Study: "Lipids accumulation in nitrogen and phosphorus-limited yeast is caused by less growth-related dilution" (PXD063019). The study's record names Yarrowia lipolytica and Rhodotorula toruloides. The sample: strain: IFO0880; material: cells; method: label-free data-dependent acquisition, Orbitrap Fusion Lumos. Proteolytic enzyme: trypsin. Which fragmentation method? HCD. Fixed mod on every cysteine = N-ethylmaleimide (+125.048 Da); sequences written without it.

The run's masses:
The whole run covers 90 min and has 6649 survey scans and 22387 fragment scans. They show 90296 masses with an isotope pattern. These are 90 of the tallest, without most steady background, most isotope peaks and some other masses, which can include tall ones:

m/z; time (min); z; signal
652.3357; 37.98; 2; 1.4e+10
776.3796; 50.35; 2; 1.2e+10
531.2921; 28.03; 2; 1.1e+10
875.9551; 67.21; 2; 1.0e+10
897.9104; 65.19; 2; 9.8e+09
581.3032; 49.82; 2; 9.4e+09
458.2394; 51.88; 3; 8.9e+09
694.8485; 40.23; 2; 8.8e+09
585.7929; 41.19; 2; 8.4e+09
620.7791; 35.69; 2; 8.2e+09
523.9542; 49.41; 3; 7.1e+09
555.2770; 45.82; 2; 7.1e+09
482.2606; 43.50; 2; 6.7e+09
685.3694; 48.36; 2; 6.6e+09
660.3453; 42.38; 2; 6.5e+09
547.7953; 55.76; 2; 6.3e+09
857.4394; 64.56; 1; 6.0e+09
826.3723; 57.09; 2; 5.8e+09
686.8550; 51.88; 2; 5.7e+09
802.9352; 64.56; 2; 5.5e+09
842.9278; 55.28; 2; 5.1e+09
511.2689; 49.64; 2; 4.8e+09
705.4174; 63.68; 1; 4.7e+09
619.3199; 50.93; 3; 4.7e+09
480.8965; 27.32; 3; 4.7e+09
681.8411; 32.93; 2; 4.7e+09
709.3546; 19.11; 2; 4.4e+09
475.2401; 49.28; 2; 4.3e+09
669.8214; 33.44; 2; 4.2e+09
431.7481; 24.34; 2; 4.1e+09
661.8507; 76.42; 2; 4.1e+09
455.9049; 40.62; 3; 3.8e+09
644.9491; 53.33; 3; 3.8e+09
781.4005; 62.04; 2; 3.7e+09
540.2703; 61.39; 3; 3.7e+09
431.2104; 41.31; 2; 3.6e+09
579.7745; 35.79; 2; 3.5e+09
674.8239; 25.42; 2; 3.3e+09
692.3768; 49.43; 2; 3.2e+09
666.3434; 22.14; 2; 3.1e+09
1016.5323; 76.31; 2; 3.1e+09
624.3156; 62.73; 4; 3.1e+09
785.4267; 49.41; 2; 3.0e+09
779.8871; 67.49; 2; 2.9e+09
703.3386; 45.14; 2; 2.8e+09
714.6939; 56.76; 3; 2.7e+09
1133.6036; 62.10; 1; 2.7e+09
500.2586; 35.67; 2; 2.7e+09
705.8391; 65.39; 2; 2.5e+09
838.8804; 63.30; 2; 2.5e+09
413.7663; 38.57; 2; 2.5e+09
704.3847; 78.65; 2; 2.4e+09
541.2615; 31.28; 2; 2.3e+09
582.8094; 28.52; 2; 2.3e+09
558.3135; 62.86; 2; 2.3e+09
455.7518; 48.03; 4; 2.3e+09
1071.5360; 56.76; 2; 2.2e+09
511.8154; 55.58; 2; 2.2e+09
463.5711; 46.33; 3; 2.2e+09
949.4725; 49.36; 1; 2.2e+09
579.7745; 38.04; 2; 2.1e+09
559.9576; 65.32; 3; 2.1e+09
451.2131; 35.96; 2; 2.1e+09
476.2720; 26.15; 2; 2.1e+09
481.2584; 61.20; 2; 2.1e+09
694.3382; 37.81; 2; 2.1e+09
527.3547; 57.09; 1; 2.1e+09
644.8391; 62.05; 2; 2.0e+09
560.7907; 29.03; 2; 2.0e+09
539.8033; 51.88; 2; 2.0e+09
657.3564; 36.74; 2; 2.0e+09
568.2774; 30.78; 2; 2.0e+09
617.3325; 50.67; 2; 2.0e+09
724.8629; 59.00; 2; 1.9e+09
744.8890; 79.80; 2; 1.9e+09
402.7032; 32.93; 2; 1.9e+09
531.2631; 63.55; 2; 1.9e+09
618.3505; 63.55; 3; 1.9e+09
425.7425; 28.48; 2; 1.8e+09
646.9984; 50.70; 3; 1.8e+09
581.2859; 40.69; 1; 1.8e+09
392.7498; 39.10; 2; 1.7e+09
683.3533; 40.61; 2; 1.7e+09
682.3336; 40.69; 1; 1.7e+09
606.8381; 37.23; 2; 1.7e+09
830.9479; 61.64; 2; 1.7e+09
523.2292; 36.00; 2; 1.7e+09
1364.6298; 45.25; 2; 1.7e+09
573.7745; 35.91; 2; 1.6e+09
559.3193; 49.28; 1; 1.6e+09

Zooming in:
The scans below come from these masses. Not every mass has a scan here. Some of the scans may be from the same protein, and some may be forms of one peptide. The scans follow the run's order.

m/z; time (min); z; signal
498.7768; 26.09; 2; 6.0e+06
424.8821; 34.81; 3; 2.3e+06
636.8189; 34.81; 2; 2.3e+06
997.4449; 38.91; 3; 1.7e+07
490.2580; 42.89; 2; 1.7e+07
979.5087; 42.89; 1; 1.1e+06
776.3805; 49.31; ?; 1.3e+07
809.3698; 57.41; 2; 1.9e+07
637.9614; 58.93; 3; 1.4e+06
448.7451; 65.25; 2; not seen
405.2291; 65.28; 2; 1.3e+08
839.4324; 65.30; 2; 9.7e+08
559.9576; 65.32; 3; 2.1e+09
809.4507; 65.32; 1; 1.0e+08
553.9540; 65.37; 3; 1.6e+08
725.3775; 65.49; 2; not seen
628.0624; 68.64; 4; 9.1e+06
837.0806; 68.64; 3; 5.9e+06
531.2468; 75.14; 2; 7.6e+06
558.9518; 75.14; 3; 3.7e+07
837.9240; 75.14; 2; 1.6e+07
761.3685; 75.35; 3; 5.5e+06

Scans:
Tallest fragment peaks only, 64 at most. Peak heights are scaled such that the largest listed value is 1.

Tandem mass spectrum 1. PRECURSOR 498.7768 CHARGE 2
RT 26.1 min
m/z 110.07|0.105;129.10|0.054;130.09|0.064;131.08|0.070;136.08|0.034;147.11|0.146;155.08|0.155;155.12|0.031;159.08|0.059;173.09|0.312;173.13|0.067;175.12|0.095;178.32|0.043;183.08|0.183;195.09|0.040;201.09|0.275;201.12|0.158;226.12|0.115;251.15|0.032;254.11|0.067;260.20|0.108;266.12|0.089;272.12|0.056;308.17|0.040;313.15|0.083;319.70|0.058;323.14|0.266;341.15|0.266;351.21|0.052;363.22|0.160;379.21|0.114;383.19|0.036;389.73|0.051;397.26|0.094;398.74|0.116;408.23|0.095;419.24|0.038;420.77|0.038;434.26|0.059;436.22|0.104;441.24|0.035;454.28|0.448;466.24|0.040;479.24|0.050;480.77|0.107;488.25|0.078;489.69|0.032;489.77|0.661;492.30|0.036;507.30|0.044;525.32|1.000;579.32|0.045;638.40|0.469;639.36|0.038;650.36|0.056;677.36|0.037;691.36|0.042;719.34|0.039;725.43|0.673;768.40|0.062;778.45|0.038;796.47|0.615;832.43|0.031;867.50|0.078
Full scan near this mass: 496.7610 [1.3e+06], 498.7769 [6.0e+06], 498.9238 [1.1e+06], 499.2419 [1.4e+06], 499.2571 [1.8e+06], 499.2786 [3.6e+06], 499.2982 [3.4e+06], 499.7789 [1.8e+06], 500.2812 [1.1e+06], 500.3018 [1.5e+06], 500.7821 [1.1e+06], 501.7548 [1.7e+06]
Proposed peptides:
  EAASLAGHLK | firm
From: Transketolase (AAT19DRAFT_15631, A0A2T0A7S1)
Fragment annotation: H immonium (110.07) | y1-H2O (129.10) | y1-NH3 (130.09) | int(AS-CO) (131.08) | y1 (147.11) | int(AS) (159.08) | a2 (173.09) | int(SL-CO) (173.13) | b2-H2O (183.08) | int(GH) (195.09) | b2 (201.09) | int(SL) (201.12) | int(HL) (251.15) | b3-H2O (254.11) | y2 (260.20) | int(AGH) (266.12) | b3 (272.12) | int(GHL) (308.17) | y6 2+ (319.70) | b4-H2O (341.15) | y7 2+ (363.22) | int(LAGH) (379.21) | y8-H2O 2+ (389.73) | y3 (397.26) | y8 2+ (398.74) | y9 2+ (434.26) | y4 (454.28) | p-H2O 2+ (489.77) | y5 (525.32) | y6 (638.40) | y7 (725.43) | y8-H2O (778.45) | y8 (796.47) | b9-H2O (832.43) | y9 (867.50)

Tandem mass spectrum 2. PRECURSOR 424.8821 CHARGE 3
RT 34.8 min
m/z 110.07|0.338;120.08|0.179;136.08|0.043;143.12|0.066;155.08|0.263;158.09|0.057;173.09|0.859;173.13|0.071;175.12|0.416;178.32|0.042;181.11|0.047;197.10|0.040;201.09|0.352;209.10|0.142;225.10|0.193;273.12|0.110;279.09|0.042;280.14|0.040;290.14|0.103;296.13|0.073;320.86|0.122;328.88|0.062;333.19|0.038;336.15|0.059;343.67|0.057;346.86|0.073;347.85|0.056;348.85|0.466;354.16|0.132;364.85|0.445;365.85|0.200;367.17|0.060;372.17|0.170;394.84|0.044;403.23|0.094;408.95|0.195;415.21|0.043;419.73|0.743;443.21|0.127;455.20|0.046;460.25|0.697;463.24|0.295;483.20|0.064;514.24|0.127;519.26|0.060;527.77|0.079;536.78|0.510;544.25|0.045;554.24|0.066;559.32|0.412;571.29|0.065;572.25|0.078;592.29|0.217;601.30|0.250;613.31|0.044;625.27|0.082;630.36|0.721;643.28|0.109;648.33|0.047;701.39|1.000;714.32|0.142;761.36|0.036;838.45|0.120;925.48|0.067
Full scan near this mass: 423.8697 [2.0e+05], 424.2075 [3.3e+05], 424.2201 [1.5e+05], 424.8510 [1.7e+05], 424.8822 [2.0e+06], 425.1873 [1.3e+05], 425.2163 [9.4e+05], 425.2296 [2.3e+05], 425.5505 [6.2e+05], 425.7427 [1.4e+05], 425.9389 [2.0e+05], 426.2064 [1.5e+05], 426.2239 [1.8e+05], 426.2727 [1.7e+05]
Proposed peptides:
  AEFSHAAVGIDR | firm
From: Transketolase (AAT19DRAFT_15631, A0A2T0A7S1)
Fragment annotation: H immonium (110.07) | F immonium (120.08) | y1-NH3 (158.09) | a2 (173.09) | y1 (175.12) | int(HA-CO) (181.11) | int(SH-CO) (197.10) | b2 (201.09) | int(HA) (209.10) | int(SH) (225.10) | y2-NH3 (273.12) | int(HAA) (280.14) | y2 (290.14) | int(SHA) (296.13) | int(FSH-H2O) (354.16) | int(SHAA) (367.17) | int(FSH) (372.17) | y3 (403.23) | y8 2+ (419.73) | int(FSHA) (443.21) | y4 (460.25) | y9 2+ (463.24) | y10-H2O 2+ (527.77) | y10 2+ (536.78) | a5 (544.25) | b5-H2O (554.24) | y5 (559.32) | b5 (572.25) | y11-H2O 2+ (592.29) | y11 2+ (601.30) | b6-H2O (625.27) | y6 (630.36) | b6 (643.28) | y7 (701.39) | b7 (714.32) | y8 (838.45) | y9 (925.48)

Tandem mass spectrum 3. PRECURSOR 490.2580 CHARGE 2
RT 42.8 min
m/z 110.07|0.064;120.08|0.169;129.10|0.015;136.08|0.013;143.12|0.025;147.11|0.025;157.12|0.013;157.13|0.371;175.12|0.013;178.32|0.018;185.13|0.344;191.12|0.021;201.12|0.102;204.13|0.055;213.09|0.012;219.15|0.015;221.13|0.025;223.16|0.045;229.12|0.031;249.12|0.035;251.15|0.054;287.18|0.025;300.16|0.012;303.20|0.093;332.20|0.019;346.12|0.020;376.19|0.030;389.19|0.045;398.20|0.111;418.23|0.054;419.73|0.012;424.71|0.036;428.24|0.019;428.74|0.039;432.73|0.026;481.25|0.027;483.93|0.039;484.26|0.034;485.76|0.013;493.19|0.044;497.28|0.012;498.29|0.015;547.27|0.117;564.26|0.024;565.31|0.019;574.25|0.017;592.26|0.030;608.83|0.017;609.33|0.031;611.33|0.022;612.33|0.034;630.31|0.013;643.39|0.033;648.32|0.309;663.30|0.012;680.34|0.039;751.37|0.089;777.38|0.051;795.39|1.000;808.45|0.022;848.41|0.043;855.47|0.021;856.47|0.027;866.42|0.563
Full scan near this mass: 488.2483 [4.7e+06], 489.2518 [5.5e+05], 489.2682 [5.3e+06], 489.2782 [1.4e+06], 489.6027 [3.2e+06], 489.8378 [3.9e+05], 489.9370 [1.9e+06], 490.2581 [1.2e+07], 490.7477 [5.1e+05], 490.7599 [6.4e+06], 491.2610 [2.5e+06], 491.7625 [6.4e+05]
Proposed peptides:
  IAFTEDVGK | firm
From: Transketolase (AAT19DRAFT_15631, A0A2T0A7S1)
Fragment annotation: F immonium (120.08) | y1-H2O (129.10) | y1 (147.11) | a2 (157.13) | b2 (185.13) | y2 (204.13) | int(FT-CO) (221.13) | int(FT) (249.12) | y3 (303.20) | b3 (332.20) | int(TED) (346.12) | y7-H2O 2+ (389.19) | y7 2+ (398.20) | y4 (418.23) | y8-H2O 2+ (424.71) | p-H2O 2+ (481.25) | int(FTED) (493.19) | y5 (547.27) | y6-H2O (630.31) | y6 (648.32) | y7-H2O (777.38) | y7 (795.39) | y8-H2O (848.41) | y8 (866.42)

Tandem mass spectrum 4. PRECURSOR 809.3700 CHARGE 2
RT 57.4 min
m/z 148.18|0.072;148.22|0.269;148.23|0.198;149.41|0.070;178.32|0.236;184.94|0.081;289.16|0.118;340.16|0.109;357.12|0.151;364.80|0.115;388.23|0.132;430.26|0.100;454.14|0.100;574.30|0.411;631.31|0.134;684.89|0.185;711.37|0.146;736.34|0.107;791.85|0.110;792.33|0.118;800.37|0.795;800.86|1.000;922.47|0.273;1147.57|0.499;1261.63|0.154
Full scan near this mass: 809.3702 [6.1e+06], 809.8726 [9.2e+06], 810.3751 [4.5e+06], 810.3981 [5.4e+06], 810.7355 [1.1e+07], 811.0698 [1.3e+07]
Proposed peptides:
  QCNPQNPHWVNR | firm
From: Transketolase (AAT19DRAFT_15631, A0A2T0A7S1)
Fragment annotation: y2 (289.16) | b2 (357.12) | y3 (388.23) | b3-NH3 (454.14) | y9 2+ (574.30) | y10 2+ (631.31) | y5 (711.37) | p-H2O 2+ (800.37) | p-NH3 2+ (800.86) | y7 (922.47) | y9 (1147.57) | y10 (1261.63)

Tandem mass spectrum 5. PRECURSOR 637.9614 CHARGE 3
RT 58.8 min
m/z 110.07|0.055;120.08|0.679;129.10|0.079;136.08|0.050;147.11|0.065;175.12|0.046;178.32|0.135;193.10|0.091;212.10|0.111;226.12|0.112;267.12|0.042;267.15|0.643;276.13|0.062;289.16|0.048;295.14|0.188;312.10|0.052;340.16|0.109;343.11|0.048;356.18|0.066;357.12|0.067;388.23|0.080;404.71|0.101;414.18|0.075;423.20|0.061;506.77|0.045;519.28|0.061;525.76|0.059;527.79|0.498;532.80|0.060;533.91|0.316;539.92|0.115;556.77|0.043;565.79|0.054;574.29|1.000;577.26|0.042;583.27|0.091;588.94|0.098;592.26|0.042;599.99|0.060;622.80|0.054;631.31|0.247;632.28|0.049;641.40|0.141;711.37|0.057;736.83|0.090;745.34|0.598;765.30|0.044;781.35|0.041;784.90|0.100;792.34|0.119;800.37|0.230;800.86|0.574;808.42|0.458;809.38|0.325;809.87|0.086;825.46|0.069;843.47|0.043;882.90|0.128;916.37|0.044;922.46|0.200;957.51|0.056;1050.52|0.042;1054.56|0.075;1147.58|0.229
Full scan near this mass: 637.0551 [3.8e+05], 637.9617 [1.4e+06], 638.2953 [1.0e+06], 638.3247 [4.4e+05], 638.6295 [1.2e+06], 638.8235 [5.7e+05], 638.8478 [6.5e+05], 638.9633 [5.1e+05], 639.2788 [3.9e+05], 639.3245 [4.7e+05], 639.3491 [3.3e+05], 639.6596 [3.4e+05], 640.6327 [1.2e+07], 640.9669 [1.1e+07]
Against scan 4, this peptide measures about 294.14 Da heavier. The peaks in common include scan 4's y2, y3, y5, y7, y9, y9 2+ and y10 2+.
Proposed peptides:
  FFQCNPQNPHWVNR | firm
From: Transketolase (AAT19DRAFT_15631, A0A2T0A7S1)
Fragment annotation: H immonium (110.07) | F immonium (120.08) | y1 (175.12) | int(NP) (212.10) | int(PQ) (226.12) | a2 (267.15) | int(FQ) (276.13) | y2 (289.16) | b2 (295.14) | int(NPQ) (340.16) | int(CN) (343.11) | y5 2+ (356.18) | int(QC) (357.12) | y3 (388.23) | y6 2+ (404.71) | b3 (423.20) | y8 2+ (525.76) | y12 3+ (539.92) | y9-NH3 2+ (565.79) | y9 2+ (574.29) | y13 3+ (588.94) | y10-NH3 2+ (622.80) | y10 2+ (631.31) | p-NH3 3+ (632.28) | y5 (711.37) | y11-NH3 2+ (736.83) | y11 2+ (745.34) | b5 (765.30) | y12-NH3 2+ (800.86) | y6 (808.42) | y12 2+ (809.38) | y13 2+ (882.90) | y7 (922.46) | y8 (1050.52) | y9 (1147.58)

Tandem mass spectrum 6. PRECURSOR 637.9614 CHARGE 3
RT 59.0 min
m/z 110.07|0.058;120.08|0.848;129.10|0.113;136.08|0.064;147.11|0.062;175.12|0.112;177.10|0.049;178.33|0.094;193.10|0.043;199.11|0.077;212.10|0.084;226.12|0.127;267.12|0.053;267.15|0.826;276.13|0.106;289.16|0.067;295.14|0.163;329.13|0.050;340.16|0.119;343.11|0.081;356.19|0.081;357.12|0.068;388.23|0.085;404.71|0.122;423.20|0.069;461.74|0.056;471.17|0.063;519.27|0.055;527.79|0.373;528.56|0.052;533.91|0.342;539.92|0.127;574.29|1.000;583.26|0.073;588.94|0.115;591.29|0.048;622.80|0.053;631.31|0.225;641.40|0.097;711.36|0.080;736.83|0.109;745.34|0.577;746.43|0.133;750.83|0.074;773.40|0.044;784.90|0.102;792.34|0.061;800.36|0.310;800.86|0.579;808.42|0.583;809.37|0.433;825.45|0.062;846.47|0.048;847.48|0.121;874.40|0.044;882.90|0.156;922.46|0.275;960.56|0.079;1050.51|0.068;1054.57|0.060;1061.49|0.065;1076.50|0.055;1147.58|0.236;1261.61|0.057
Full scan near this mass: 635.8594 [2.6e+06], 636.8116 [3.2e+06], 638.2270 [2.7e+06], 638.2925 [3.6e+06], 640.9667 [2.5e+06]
The same precursor as scan 5 and at about the same time. Shared peaks include that scan's y9, y9 2+, y10 2+, y11 2+, y12 2+, y12 3+, y13 2+ and y13 3+.
Proposed peptides:
  FFQCNPQNPHWVNR | firm
From: Transketolase (AAT19DRAFT_15631, A0A2T0A7S1)
Fragment annotation: H immonium (110.07) | F immonium (120.08) | y1 (175.12) | int(NP) (212.10) | int(PQ) (226.12) | a2 (267.15) | int(FQ) (276.13) | y2 (289.16) | b2 (295.14) | int(NPQ) (340.16) | int(CN) (343.11) | y5 2+ (356.19) | y3 (388.23) | y6 2+ (404.71) | b3 (423.20) | y7 2+ (461.74) | int(QCN) (471.17) | y12 3+ (539.92) | y9 2+ (574.29) | y13 3+ (588.94) | y10-NH3 2+ (622.80) | y10 2+ (631.31) | y5 (711.36) | y11-NH3 2+ (736.83) | y11 2+ (745.34) | y12-NH3 2+ (800.86) | y6 (808.42) | y12 2+ (809.37) | y13-NH3 2+ (874.40) | y13 2+ (882.90) | y7 (922.46) | y8 (1050.51) | y9 (1147.58) | y10 (1261.61)

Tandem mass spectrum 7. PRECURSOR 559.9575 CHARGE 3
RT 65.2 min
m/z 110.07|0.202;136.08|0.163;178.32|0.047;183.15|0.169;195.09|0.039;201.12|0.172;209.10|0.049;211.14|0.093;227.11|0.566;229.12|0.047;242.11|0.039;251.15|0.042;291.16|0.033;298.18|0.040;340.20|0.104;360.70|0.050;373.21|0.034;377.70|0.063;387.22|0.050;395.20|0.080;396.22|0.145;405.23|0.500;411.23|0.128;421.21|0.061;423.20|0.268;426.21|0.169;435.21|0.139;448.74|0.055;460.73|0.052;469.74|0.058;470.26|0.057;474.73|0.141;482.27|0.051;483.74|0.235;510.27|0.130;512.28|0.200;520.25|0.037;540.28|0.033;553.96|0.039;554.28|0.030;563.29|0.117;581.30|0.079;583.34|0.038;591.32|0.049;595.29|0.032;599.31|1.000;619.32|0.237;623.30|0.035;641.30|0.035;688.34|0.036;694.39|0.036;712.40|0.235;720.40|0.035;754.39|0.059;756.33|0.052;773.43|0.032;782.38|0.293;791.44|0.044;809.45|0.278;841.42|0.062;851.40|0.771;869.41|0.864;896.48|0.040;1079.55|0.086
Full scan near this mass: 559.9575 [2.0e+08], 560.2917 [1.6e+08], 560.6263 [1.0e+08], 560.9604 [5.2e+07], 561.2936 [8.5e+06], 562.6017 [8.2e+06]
Proposed peptides:
  DLGHPVYSPLSTAIHA | firm
From: Transketolase (AAT19DRAFT_15631, A0A2T0A7S1)
Fragment annotation: H immonium (110.07) | Y immonium (136.08) | int(PL-CO) (183.15) | int(GH) (195.09) | a2 (201.12) | y2-H2O (209.10) | int(PL) (211.14) | y2 (227.11) | b2 (229.12) | int(IH) (251.15) | y6-H2O 2+ (291.16) | int(SPL) (298.18) | y3 (340.20) | int(LSTA) (373.21) | a4 (395.20) | y8-H2O 2+ (396.22) | y8 2+ (405.23) | y4 (411.23) | b4 (423.20) | b8-H2O 2+ (426.21) | b8 2+ (435.21) | y9 2+ (448.74) | int(PLSTA) (470.26) | b9-H2O 2+ (474.73) | b9 2+ (483.74) | y5 (512.28) | b5 (520.25) | b10 2+ (540.28) | p-H2O 3+ (553.96) | p-NH3 3+ (554.28) | y6-H2O (581.30) | int(PLSTAI) (583.34) | a6 (591.32) | y6 (599.31) | b6 (619.32) | y7-H2O (694.39) | y7 (712.40) | a7 (754.39) | b7 (782.38) | y8-H2O (791.44) | y8 (809.45) | a8 (841.42) | b8-H2O (851.40) | b8 (869.41) | y9 (896.48) | b10 (1079.55)

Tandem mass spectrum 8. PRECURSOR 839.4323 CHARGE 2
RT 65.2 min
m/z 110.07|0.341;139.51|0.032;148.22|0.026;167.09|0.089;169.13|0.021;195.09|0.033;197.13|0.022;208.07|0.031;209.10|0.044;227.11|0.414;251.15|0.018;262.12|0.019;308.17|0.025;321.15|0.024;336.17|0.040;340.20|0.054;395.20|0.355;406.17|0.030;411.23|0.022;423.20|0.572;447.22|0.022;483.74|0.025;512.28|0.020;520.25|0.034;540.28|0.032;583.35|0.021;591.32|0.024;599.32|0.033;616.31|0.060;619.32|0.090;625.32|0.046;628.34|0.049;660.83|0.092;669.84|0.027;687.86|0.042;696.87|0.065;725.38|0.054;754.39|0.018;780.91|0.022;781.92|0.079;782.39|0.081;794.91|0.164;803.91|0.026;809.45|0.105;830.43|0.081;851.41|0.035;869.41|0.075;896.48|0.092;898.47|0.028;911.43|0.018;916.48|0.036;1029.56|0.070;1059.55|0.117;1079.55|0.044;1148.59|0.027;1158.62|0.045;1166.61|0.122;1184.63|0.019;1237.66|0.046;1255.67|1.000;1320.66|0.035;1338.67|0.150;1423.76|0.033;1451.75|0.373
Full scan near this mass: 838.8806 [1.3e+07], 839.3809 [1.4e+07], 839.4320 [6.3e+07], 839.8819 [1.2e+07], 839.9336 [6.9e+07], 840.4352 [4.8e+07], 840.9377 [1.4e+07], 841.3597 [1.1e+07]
Same neutral mass as scan 7, at another charge and at about the same time. The peaks in common include scan 7's b10 2+, y2, y3, y4, y5, y6, y8 and y9.
Proposed peptides:
  DLGHPVYSPLSTAIHA | firm
From: Transketolase (AAT19DRAFT_15631, A0A2T0A7S1)
Fragment annotation: H immonium (110.07) | int(GH-CO) (167.09) | int(PV-CO) (169.13) | int(GH) (195.09) | int(PV) (197.13) | y2-H2O (209.10) | y2 (227.11) | int(IH) (251.15) | int(LGH) (308.17) | y3 (340.20) | a4 (395.20) | y4 (411.23) | b4 (423.20) | int(PVYS) (447.22) | b9 2+ (483.74) | y5 (512.28) | b5 (520.25) | b10 2+ (540.28) | int(PLSTAI) (583.35) | a6 (591.32) | y6 (599.32) | b6 (619.32) | b12-H2O 2+ (625.32) | y12 2+ (628.34) | b13-H2O 2+ (660.83) | b13 2+ (669.84) | y13-H2O 2+ (687.86) | y13 2+ (696.87) | y14 2+ (725.38) | a7 (754.39) | y15 2+ (781.92) | b7 (782.39) | b15 2+ (794.91) | y8 (809.45) | p-H2O 2+ (830.43) | b8-H2O (851.41) | b8 (869.41) | y9 (896.48) | y10 (1059.55) | b10 (1079.55) | y11 (1158.62) | y12-H2O (1237.66) | y12 (1255.67) | b13-H2O (1320.66) | b13 (1338.67) | a14 (1423.76) | b14 (1451.75)

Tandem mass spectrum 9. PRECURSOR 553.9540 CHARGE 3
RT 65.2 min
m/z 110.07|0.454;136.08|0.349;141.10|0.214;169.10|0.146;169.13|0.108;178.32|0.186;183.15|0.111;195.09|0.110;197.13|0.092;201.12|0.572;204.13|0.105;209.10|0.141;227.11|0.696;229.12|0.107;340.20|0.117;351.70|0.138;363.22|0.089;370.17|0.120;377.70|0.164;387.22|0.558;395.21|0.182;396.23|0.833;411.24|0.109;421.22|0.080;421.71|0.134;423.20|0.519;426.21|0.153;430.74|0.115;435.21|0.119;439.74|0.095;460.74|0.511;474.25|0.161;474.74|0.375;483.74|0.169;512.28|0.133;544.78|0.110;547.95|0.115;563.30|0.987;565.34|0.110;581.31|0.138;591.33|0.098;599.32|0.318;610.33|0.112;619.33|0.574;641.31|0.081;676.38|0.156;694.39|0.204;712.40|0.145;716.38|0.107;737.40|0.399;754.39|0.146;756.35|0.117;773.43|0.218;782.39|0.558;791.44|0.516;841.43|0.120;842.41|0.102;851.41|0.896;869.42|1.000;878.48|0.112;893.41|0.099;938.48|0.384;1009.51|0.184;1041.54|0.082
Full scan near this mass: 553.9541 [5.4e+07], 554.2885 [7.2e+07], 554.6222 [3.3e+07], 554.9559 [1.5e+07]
Relative to scan 8, this peptide measures about 18.01 Da lighter. Shared peaks include that scan's b6, b7, b8, b9 2+, y2, y3, y4 and y5. Shifted by that mass, divided by the ion's charge: scan 8's y6 to 581.31, y8 to 791.44, y9 to 878.48, y10 to 1041.54, y14 2+ to 716.38.
Proposed peptides:
  DLGHPVYSPLS(-h2o)TAIHA | fair
  DLGHPVYSPLST(-h2o)AIHA | speculative
The site of the modification is ambiguous.
From: Transketolase (AAT19DRAFT_15631, A0A2T0A7S1)
Fragment annotation under the best match: H immonium (110.07) | Y immonium (136.08) | int(PV-CO) (169.13) | int(GH) (195.09) | int(PV) (197.13) | a2 (201.12) | y2-H2O (209.10) | y2 (227.11) | b2 (229.12) | y3 (340.20) | y8-H2O 2+ (387.22) | a4 (395.21) | y8 2+ (396.23) | y4 (411.24) | b4 (423.20) | b8-H2O 2+ (426.21) | y9-H2O 2+ (430.74) | b8 2+ (435.21) | y9 2+ (439.74) | b9-H2O 2+ (474.74) | b9 2+ (483.74) | y5 (512.28) | p-H2O 3+ (547.95) | y6-H2O (563.30) | int(PLS(-h2o)TAI) (565.34) | y6 (581.31) | a6 (591.33) | y12-H2O 2+ (610.33) | b6 (619.33) | y7-H2O (676.38) | y7 (694.39) | y14 2+ (716.38) | a7 (754.39) | y8-H2O (773.43) | b7 (782.39) | y8 (791.44) | a8 (841.43) | b8-H2O (851.41) | b8 (869.42) | y9 (878.48) | y10 (1041.54)

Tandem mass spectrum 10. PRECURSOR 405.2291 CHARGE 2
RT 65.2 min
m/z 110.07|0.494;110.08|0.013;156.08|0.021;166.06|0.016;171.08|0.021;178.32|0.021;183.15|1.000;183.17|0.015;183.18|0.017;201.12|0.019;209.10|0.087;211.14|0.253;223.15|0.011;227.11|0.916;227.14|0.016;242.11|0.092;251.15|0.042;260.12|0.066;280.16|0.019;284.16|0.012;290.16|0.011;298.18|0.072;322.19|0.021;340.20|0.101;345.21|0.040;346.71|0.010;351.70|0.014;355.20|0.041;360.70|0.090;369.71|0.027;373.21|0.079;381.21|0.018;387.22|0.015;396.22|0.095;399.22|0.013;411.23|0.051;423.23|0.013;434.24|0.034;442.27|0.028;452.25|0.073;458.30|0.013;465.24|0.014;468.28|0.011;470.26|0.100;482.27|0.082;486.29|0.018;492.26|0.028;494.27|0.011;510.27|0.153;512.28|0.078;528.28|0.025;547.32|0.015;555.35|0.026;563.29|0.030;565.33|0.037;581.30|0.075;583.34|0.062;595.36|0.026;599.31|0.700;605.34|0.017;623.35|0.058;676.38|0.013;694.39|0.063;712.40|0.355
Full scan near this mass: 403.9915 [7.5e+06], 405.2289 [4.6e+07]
Against scan 8, the neutral mass is about 868.41 Da lighter. The two peak together, so the shorter may have broken off the longer in the ion source. The peaks in common include that scan's y2, y3, y4, y5 and y6. Moved by the same mass, divided by the ion's charge: that scan's b10 to 211.14 (b2 here), b13 to 470.26 (b5 here), b14 to 583.34 (b6 here), b15 2+ to 360.70 (b7 2+ here).
Proposed peptides:
  PLSTAIHA | firm
From: Transketolase (AAT19DRAFT_15631, A0A2T0A7S1)
Fragment annotation: H immonium (110.07) | a2 (183.15) | int(LS) (201.12) | y2-H2O (209.10) | b2 (211.14) | int(IH-CO) (223.15) | y2 (227.11) | int(STA-H2O) (242.11) | int(IH) (251.15) | int(STA) (260.12) | b3-H2O (280.16) | b3 (298.18) | y3-H2O (322.19) | y3 (340.20) | b7-H2O 2+ (351.70) | b7 2+ (360.70) | int(LSTA) (373.21) | b4-H2O (381.21) | p-H2O 2+ (396.22) | b4 (399.22) | y4 (411.23) | int(TAIH) (423.23) | a5 (442.27) | b5-H2O (452.25) | b5 (470.26) | y5-H2O (494.27) | y5 (512.28) | a6 (555.35) | b6-H2O (565.33) | y6-H2O (581.30) | b6 (583.34) | y6 (599.31) | y7-H2O (694.39) | y7 (712.40)

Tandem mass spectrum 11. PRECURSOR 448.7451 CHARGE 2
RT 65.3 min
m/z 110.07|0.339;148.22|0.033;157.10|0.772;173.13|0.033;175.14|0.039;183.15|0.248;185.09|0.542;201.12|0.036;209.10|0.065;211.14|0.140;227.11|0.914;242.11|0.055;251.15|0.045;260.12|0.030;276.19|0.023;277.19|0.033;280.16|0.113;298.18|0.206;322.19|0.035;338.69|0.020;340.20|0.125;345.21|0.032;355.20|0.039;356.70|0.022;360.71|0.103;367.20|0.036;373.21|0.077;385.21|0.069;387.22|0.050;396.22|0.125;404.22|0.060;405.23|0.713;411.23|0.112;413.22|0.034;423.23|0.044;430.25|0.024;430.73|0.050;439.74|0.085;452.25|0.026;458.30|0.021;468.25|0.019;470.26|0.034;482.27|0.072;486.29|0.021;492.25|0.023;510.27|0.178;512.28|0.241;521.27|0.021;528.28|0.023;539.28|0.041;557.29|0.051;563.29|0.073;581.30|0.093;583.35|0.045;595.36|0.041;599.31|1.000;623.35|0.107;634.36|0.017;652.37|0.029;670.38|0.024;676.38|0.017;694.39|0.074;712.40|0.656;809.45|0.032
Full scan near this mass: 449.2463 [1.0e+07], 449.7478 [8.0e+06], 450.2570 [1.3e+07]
Relative to scan 10, this peptide measures about 87.03 Da heavier. The peaks in common include scan 10's y2, y3, y4, y5, y6 and y7. Moved by the same mass, divided by the ion's charge: that scan's b2 to 298.18 (b3 here), b3 to 385.21 (b4 here), b5 to 557.29 (b6 here), b6 to 670.38 (b7 here), b7 2+ to 404.22 (b8 2+ here).
Proposed peptides:
  SPLSTAIHA | firm
From: Transketolase (AAT19DRAFT_15631, A0A2T0A7S1)
Fragment annotation: H immonium (110.07) | a2 (157.10) | int(LS-CO) (173.13) | int(PL-CO) (183.15) | b2 (185.09) | int(LS) (201.12) | y2-H2O (209.10) | int(PL) (211.14) | y2 (227.11) | int(STA-H2O) (242.11) | int(IH) (251.15) | int(STA) (260.12) | b3-H2O (280.16) | b3 (298.18) | y3-H2O (322.19) | y3 (340.20) | y7 2+ (356.70) | b4-H2O (367.20) | int(LSTA) (373.21) | b4 (385.21) | y8-H2O 2+ (396.22) | b8 2+ (404.22) | y8 2+ (405.23) | y4 (411.23) | int(TAIH) (423.23) | p-H2O 2+ (439.74) | b5-H2O (468.25) | int(PLSTA) (470.26) | y5 (512.28) | b6-H2O (539.28) | b6 (557.29) | y6-H2O (581.30) | int(PLSTAI) (583.35) | y6 (599.31) | b7-H2O (652.37) | b7 (670.38) | y7-H2O (694.39) | y7 (712.40) | y8 (809.45)

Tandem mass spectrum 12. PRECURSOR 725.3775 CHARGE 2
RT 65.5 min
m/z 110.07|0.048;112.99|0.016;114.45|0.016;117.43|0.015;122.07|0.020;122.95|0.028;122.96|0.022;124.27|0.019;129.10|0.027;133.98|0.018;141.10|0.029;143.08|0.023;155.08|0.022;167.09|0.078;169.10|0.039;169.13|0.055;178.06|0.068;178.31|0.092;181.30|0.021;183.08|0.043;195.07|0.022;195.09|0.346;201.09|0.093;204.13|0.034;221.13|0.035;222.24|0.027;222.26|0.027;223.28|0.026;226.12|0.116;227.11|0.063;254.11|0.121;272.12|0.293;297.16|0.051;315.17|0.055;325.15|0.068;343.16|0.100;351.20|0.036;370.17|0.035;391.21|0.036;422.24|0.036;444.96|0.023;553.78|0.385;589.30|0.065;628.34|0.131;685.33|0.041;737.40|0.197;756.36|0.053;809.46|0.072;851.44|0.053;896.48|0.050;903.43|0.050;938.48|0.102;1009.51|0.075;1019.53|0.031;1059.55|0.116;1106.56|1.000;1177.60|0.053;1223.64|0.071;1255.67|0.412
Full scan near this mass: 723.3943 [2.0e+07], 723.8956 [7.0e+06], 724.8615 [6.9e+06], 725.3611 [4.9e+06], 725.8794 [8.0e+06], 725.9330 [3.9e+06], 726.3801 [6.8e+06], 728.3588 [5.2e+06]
Relative to scan 8, the neutral mass is about 228.11 Da lighter. The peaks in common include scan 8's y2, y8, y9, y10, y12 and y12 2+. Shifted by that mass: that scan's b4 to 195.09 (b2 here), b6 to 391.21 (b4 here), b10 to 851.44 (b8 here), b14 to 1223.64 (b12 here).
Proposed peptides:
  GHPVYSPLSTAIHA | firm
From: Transketolase (AAT19DRAFT_15631, A0A2T0A7S1)
Fragment annotation: H immonium (110.07) | a2 (167.09) | b2 (195.09) | y2 (227.11) | b4 (391.21) | y12 2+ (628.34) | y8 (809.46) | b8 (851.44) | y9 (896.48) | b9 (938.48) | y10 (1059.55) | b12 (1223.64) | y12 (1255.67)

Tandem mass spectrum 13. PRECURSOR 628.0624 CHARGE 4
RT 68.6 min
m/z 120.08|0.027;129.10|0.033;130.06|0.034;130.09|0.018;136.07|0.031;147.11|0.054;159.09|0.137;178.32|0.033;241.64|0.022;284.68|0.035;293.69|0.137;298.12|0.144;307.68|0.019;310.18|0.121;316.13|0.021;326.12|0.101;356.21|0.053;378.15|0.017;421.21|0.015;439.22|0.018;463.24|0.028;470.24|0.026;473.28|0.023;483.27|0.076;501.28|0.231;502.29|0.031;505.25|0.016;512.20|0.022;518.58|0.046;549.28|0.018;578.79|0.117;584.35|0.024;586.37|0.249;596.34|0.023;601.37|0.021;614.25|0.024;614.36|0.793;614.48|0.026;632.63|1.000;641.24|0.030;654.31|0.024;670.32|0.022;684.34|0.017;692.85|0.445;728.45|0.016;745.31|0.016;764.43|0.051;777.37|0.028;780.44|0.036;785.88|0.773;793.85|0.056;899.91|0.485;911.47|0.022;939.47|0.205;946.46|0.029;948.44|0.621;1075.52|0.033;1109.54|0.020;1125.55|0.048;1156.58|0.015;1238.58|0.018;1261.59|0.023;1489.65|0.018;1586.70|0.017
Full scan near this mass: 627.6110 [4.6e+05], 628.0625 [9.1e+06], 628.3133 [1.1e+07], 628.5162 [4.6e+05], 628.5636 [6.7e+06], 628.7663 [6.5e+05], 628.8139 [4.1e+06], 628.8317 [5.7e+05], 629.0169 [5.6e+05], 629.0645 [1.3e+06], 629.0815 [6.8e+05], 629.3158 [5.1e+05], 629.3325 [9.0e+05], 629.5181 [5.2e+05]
Proposed peptides:
  ARVSSLPCWEVFRAQSQEYK | firm
From: Transketolase (AAT19DRAFT_15631, A0A2T0A7S1)
Fragment annotation: F immonium (120.08) | y1-H2O (129.10) | y1-NH3 (130.09) | Y immonium (136.07) | y1 (147.11) | W immonium (159.09) | int(PC-CO) (298.12) | b6 2+ (307.68) | y2 (310.18) | int(WE) (316.13) | int(PC) (326.12) | b7 2+ (356.21) | y3-H2O (421.21) | y3 (439.22) | b8 2+ (470.24) | a5 (473.28) | b5-H2O (483.27) | b5 (501.28) | y8 2+ (505.25) | int(PCW) (512.20) | y9 2+ (578.79) | a6 (586.37) | b6 (614.36) | y14 3+ (632.63) | int(PCWE) (641.24) | y5 (654.31) | y15 3+ (670.32) | y11 2+ (692.85) | y12-NH3 2+ (777.37) | y12 2+ (785.88) | y13 2+ (899.91) | a8 (911.47) | b8 (939.47) | y14 2+ (948.44) | b9 (1125.55)

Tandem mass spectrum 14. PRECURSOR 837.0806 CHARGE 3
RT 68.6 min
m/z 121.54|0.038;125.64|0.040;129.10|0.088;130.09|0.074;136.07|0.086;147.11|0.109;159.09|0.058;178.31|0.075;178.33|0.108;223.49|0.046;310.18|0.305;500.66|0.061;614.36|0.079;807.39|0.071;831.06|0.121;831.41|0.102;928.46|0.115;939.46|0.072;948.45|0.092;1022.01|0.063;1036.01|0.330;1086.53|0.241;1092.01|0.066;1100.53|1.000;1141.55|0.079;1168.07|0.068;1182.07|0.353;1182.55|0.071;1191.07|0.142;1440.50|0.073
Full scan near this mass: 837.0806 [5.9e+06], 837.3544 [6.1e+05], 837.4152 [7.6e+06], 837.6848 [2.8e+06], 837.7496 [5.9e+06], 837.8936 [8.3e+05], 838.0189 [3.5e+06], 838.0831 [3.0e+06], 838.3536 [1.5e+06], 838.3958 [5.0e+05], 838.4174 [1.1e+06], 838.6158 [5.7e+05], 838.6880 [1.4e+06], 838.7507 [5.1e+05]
The same neutral mass as scan 13, at another charge and at about the same time. Recurring here: that scan's b6, b8, y1, y2 and y14 2+.
Proposed peptides:
  ARVSSLPCWEVFRAQSQEYK | good
From: Transketolase (AAT19DRAFT_15631, A0A2T0A7S1)
Fragment annotation: y1-H2O (129.10) | y1-NH3 (130.09) | Y immonium (136.07) | y1 (147.11) | W immonium (159.09) | y2 (310.18) | b6 (614.36) | p-H2O 3+ (831.06) | p-NH3 3+ (831.41) | b15 2+ (928.46) | b8 (939.46) | y14 2+ (948.45) | b17 2+ (1036.01) | y17 2+ (1092.01) | b18 2+ (1100.53) | y18 2+ (1141.55) | b19 2+ (1182.07)

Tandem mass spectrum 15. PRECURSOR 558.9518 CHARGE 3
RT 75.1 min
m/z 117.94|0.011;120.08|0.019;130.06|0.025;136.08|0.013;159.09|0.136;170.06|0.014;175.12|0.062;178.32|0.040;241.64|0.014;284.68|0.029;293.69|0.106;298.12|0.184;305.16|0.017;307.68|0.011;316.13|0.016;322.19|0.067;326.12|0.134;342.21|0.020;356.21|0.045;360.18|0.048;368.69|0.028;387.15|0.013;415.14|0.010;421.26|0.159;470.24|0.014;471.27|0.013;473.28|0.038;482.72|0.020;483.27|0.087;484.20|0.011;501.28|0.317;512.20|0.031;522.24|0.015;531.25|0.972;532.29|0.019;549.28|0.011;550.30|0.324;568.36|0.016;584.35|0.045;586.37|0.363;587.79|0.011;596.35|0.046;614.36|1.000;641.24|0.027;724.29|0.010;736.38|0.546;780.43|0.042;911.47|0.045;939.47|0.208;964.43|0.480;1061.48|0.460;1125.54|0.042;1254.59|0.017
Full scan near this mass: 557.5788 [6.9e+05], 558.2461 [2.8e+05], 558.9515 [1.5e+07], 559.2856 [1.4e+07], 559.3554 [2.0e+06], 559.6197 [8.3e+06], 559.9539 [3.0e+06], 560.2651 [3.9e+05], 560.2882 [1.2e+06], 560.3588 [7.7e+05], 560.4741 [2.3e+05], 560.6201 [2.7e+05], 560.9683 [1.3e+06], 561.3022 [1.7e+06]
Relative to scan 14, this peptide measures about 834.39 Da lighter. Recurring here: that scan's b6 and b8. Moved by the same mass, divided by the ion's charge: that scan's y14 2+ to 531.25 (y7 2+ here).
Proposed peptides:
  ARVSSLPCWEVFR | firm
From: Transketolase (AAT19DRAFT_15631, A0A2T0A7S1)
Fragment annotation: F immonium (120.08) | W immonium (159.09) | y1 (175.12) | int(PC-CO) (298.12) | y2-NH3 (305.16) | b6 2+ (307.68) | int(WE) (316.13) | y2 (322.19) | int(PC) (326.12) | b7 2+ (356.21) | y5-NH3 2+ (360.18) | y5 2+ (368.69) | int(CW-CO) (387.15) | int(CW) (415.14) | y3 (421.26) | b8 2+ (470.24) | a5 (473.28) | y6 2+ (482.72) | b5-H2O (483.27) | b5 (501.28) | int(PCW) (512.20) | y7-H2O 2+ (522.24) | y7 2+ (531.25) | y4-H2O (532.29) | y4 (550.30) | a6 (586.37) | y8 2+ (587.79) | b6-H2O (596.35) | b6 (614.36) | int(PCWE) (641.24) | y5 (736.38) | a8 (911.47) | b8 (939.47) | y6 (964.43) | y7 (1061.48) | b9 (1125.54) | b10 (1254.59)

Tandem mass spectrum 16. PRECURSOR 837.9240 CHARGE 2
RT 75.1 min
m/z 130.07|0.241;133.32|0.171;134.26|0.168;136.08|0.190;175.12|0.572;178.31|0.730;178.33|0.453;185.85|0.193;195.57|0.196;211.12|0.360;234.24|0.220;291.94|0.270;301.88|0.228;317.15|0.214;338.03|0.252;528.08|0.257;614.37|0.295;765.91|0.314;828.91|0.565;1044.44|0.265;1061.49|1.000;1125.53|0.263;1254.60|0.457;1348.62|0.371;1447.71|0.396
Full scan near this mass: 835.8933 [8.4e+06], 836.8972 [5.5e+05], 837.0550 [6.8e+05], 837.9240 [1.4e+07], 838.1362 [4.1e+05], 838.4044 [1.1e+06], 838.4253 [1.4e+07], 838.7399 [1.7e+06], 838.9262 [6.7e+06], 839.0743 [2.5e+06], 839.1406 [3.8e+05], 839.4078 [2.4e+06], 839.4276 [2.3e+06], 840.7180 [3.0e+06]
Same neutral mass as scan 15, at another charge and at about the same time. Recurring here: scan 15's b6, b10, y1 and y7.
Proposed peptides:
  ARVSSLPCWEVFR | good
From: Transketolase (AAT19DRAFT_15631, A0A2T0A7S1)
Fragment annotation: y1 (175.12) | b2-NH3 (211.12) | b6 (614.37) | p-H2O 2+ (828.91) | y7-NH3 (1044.44) | y7 (1061.49) | b10 (1254.60) | y10 (1348.62) | y11 (1447.71)

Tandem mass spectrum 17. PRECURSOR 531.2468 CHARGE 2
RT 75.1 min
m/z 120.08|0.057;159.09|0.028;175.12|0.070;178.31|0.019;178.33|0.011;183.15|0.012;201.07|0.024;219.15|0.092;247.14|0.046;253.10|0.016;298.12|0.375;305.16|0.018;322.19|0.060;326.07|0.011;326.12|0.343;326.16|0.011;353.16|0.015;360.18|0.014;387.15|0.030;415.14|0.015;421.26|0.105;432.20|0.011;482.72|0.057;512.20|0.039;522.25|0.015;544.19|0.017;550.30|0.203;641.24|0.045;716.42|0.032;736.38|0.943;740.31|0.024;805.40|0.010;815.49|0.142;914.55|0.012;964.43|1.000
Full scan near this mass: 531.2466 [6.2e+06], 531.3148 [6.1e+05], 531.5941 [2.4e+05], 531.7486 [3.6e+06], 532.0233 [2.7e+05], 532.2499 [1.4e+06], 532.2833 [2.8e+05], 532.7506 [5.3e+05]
Relative to scan 15, the neutral mass is about 613.35 Da lighter. The two peak together, so the shorter may have broken off the longer in the ion source. The peaks in common include that scan's y1, y2, y3, y4, y5, y6 and y6 2+. Moved by the same mass: scan 15's b8 to 326.12 (b2 here), b9 to 512.20 (b3 here), b10 to 641.24 (b4 here).
Proposed peptides:
  PCWEVFR | firm
From: Transketolase (AAT19DRAFT_15631, A0A2T0A7S1)
Fragment annotation: F immonium (120.08) | W immonium (159.09) | y1 (175.12) | int(VF-CO) (219.15) | int(VF) (247.14) | a2 (298.12) | y2-NH3 (305.16) | y2 (322.19) | b2 (326.12) | y5-NH3 2+ (360.18) | int(CW-CO) (387.15) | int(CW) (415.14) | y3 (421.26) | y6 2+ (482.72) | b3 (512.20) | p-H2O 2+ (522.25) | int(CWE) (544.19) | y4 (550.30) | b4 (641.24) | y5 (736.38) | b5 (740.31) | y6 (964.43)

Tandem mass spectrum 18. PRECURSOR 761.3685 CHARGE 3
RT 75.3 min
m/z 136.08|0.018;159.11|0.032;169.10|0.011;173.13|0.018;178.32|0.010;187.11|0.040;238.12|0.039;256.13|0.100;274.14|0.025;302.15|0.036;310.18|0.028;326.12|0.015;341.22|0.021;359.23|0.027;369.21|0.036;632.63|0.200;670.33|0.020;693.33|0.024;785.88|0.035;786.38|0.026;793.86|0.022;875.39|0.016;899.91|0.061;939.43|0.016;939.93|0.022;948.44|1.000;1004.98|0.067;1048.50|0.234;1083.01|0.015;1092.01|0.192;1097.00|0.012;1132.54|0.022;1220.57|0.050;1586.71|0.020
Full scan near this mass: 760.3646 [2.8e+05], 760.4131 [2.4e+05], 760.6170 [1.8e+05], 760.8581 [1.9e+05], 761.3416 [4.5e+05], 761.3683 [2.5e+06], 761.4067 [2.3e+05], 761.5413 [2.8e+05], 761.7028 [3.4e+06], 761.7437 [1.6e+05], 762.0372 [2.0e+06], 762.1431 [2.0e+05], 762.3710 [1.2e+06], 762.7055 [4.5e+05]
Relative to scan 14, this peptide measures about 227.14 Da lighter. The peaks in common include scan 14's y2, y14 2+ and y17 2+.
Proposed peptides:
  VSSLPCWEVFRAQSQEYK | good
From: Transketolase (AAT19DRAFT_15631, A0A2T0A7S1)
Fragment annotation: Y immonium (136.08) | a2 (159.11) | b2-H2O (169.10) | b2 (187.11) | b3-H2O (256.13) | b3 (274.14) | y2 (310.18) | int(PC) (326.12) | b4-H2O (369.21) | y15 3+ (670.33) | y12 2+ (785.88) | y13 2+ (899.91) | y14-H2O 2+ (939.43) | y14-NH3 2+ (939.93) | y14 2+ (948.44) | y15 2+ (1004.98) | y16 2+ (1048.50) | y17-H2O 2+ (1083.01) | y17 2+ (1092.01)

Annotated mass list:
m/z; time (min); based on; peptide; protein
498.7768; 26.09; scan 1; EAASLAGHLK; Transketolase (A0A2T0A7S1)
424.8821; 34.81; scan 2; AEFSHAAVGIDR; Transketolase (A0A2T0A7S1)
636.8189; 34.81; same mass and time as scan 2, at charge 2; AEFSHAAVGIDR; Transketolase (A0A2T0A7S1)
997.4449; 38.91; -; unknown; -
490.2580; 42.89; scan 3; IAFTEDVGK; Transketolase (A0A2T0A7S1)
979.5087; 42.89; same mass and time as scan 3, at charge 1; IAFTEDVGK; Transketolase (A0A2T0A7S1)
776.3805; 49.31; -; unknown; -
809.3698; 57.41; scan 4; QCNPQNPHWVNR; Transketolase (A0A2T0A7S1)
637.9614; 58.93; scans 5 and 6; FFQCNPQNPHWVNR; Transketolase (A0A2T0A7S1)
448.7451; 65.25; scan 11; SPLSTAIHA; Transketolase (A0A2T0A7S1)
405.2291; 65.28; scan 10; PLSTAIHA; Transketolase (A0A2T0A7S1)
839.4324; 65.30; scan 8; DLGHPVYSPLSTAIHA; Transketolase (A0A2T0A7S1)
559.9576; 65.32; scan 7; DLGHPVYSPLSTAIHA; Transketolase (A0A2T0A7S1)
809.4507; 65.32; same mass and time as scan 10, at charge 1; PLSTAIHA; Transketolase (A0A2T0A7S1)
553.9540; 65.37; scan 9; DLGHPVYSPLS(-h2o)TAIHA (site uncertain); Transketolase (A0A2T0A7S1)
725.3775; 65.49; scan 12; GHPVYSPLSTAIHA; Transketolase (A0A2T0A7S1)
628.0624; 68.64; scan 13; ARVSSLPCWEVFRAQSQEYK; Transketolase (A0A2T0A7S1)
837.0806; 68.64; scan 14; ARVSSLPCWEVFRAQSQEYK; Transketolase (A0A2T0A7S1)
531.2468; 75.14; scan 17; PCWEVFR; Transketolase (A0A2T0A7S1)
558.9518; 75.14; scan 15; ARVSSLPCWEVFR; Transketolase (A0A2T0A7S1)
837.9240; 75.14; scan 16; ARVSSLPCWEVFR; Transketolase (A0A2T0A7S1)
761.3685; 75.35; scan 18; VSSLPCWEVFRAQSQEYK; Transketolase (A0A2T0A7S1)

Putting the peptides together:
- Scans 1, 2, 3, 4, 5, 6, 7, 8, 9, 10, 11, 12, 13, 14, 15, 16, 17 and 18: 13 peptides of Transketolase (AAT19DRAFT_15631, A0A2T0A7S1). These scans cover residues 49-62, 170-179, 200-208, 586-605, 627-638 and 672-687 of its 687 residues.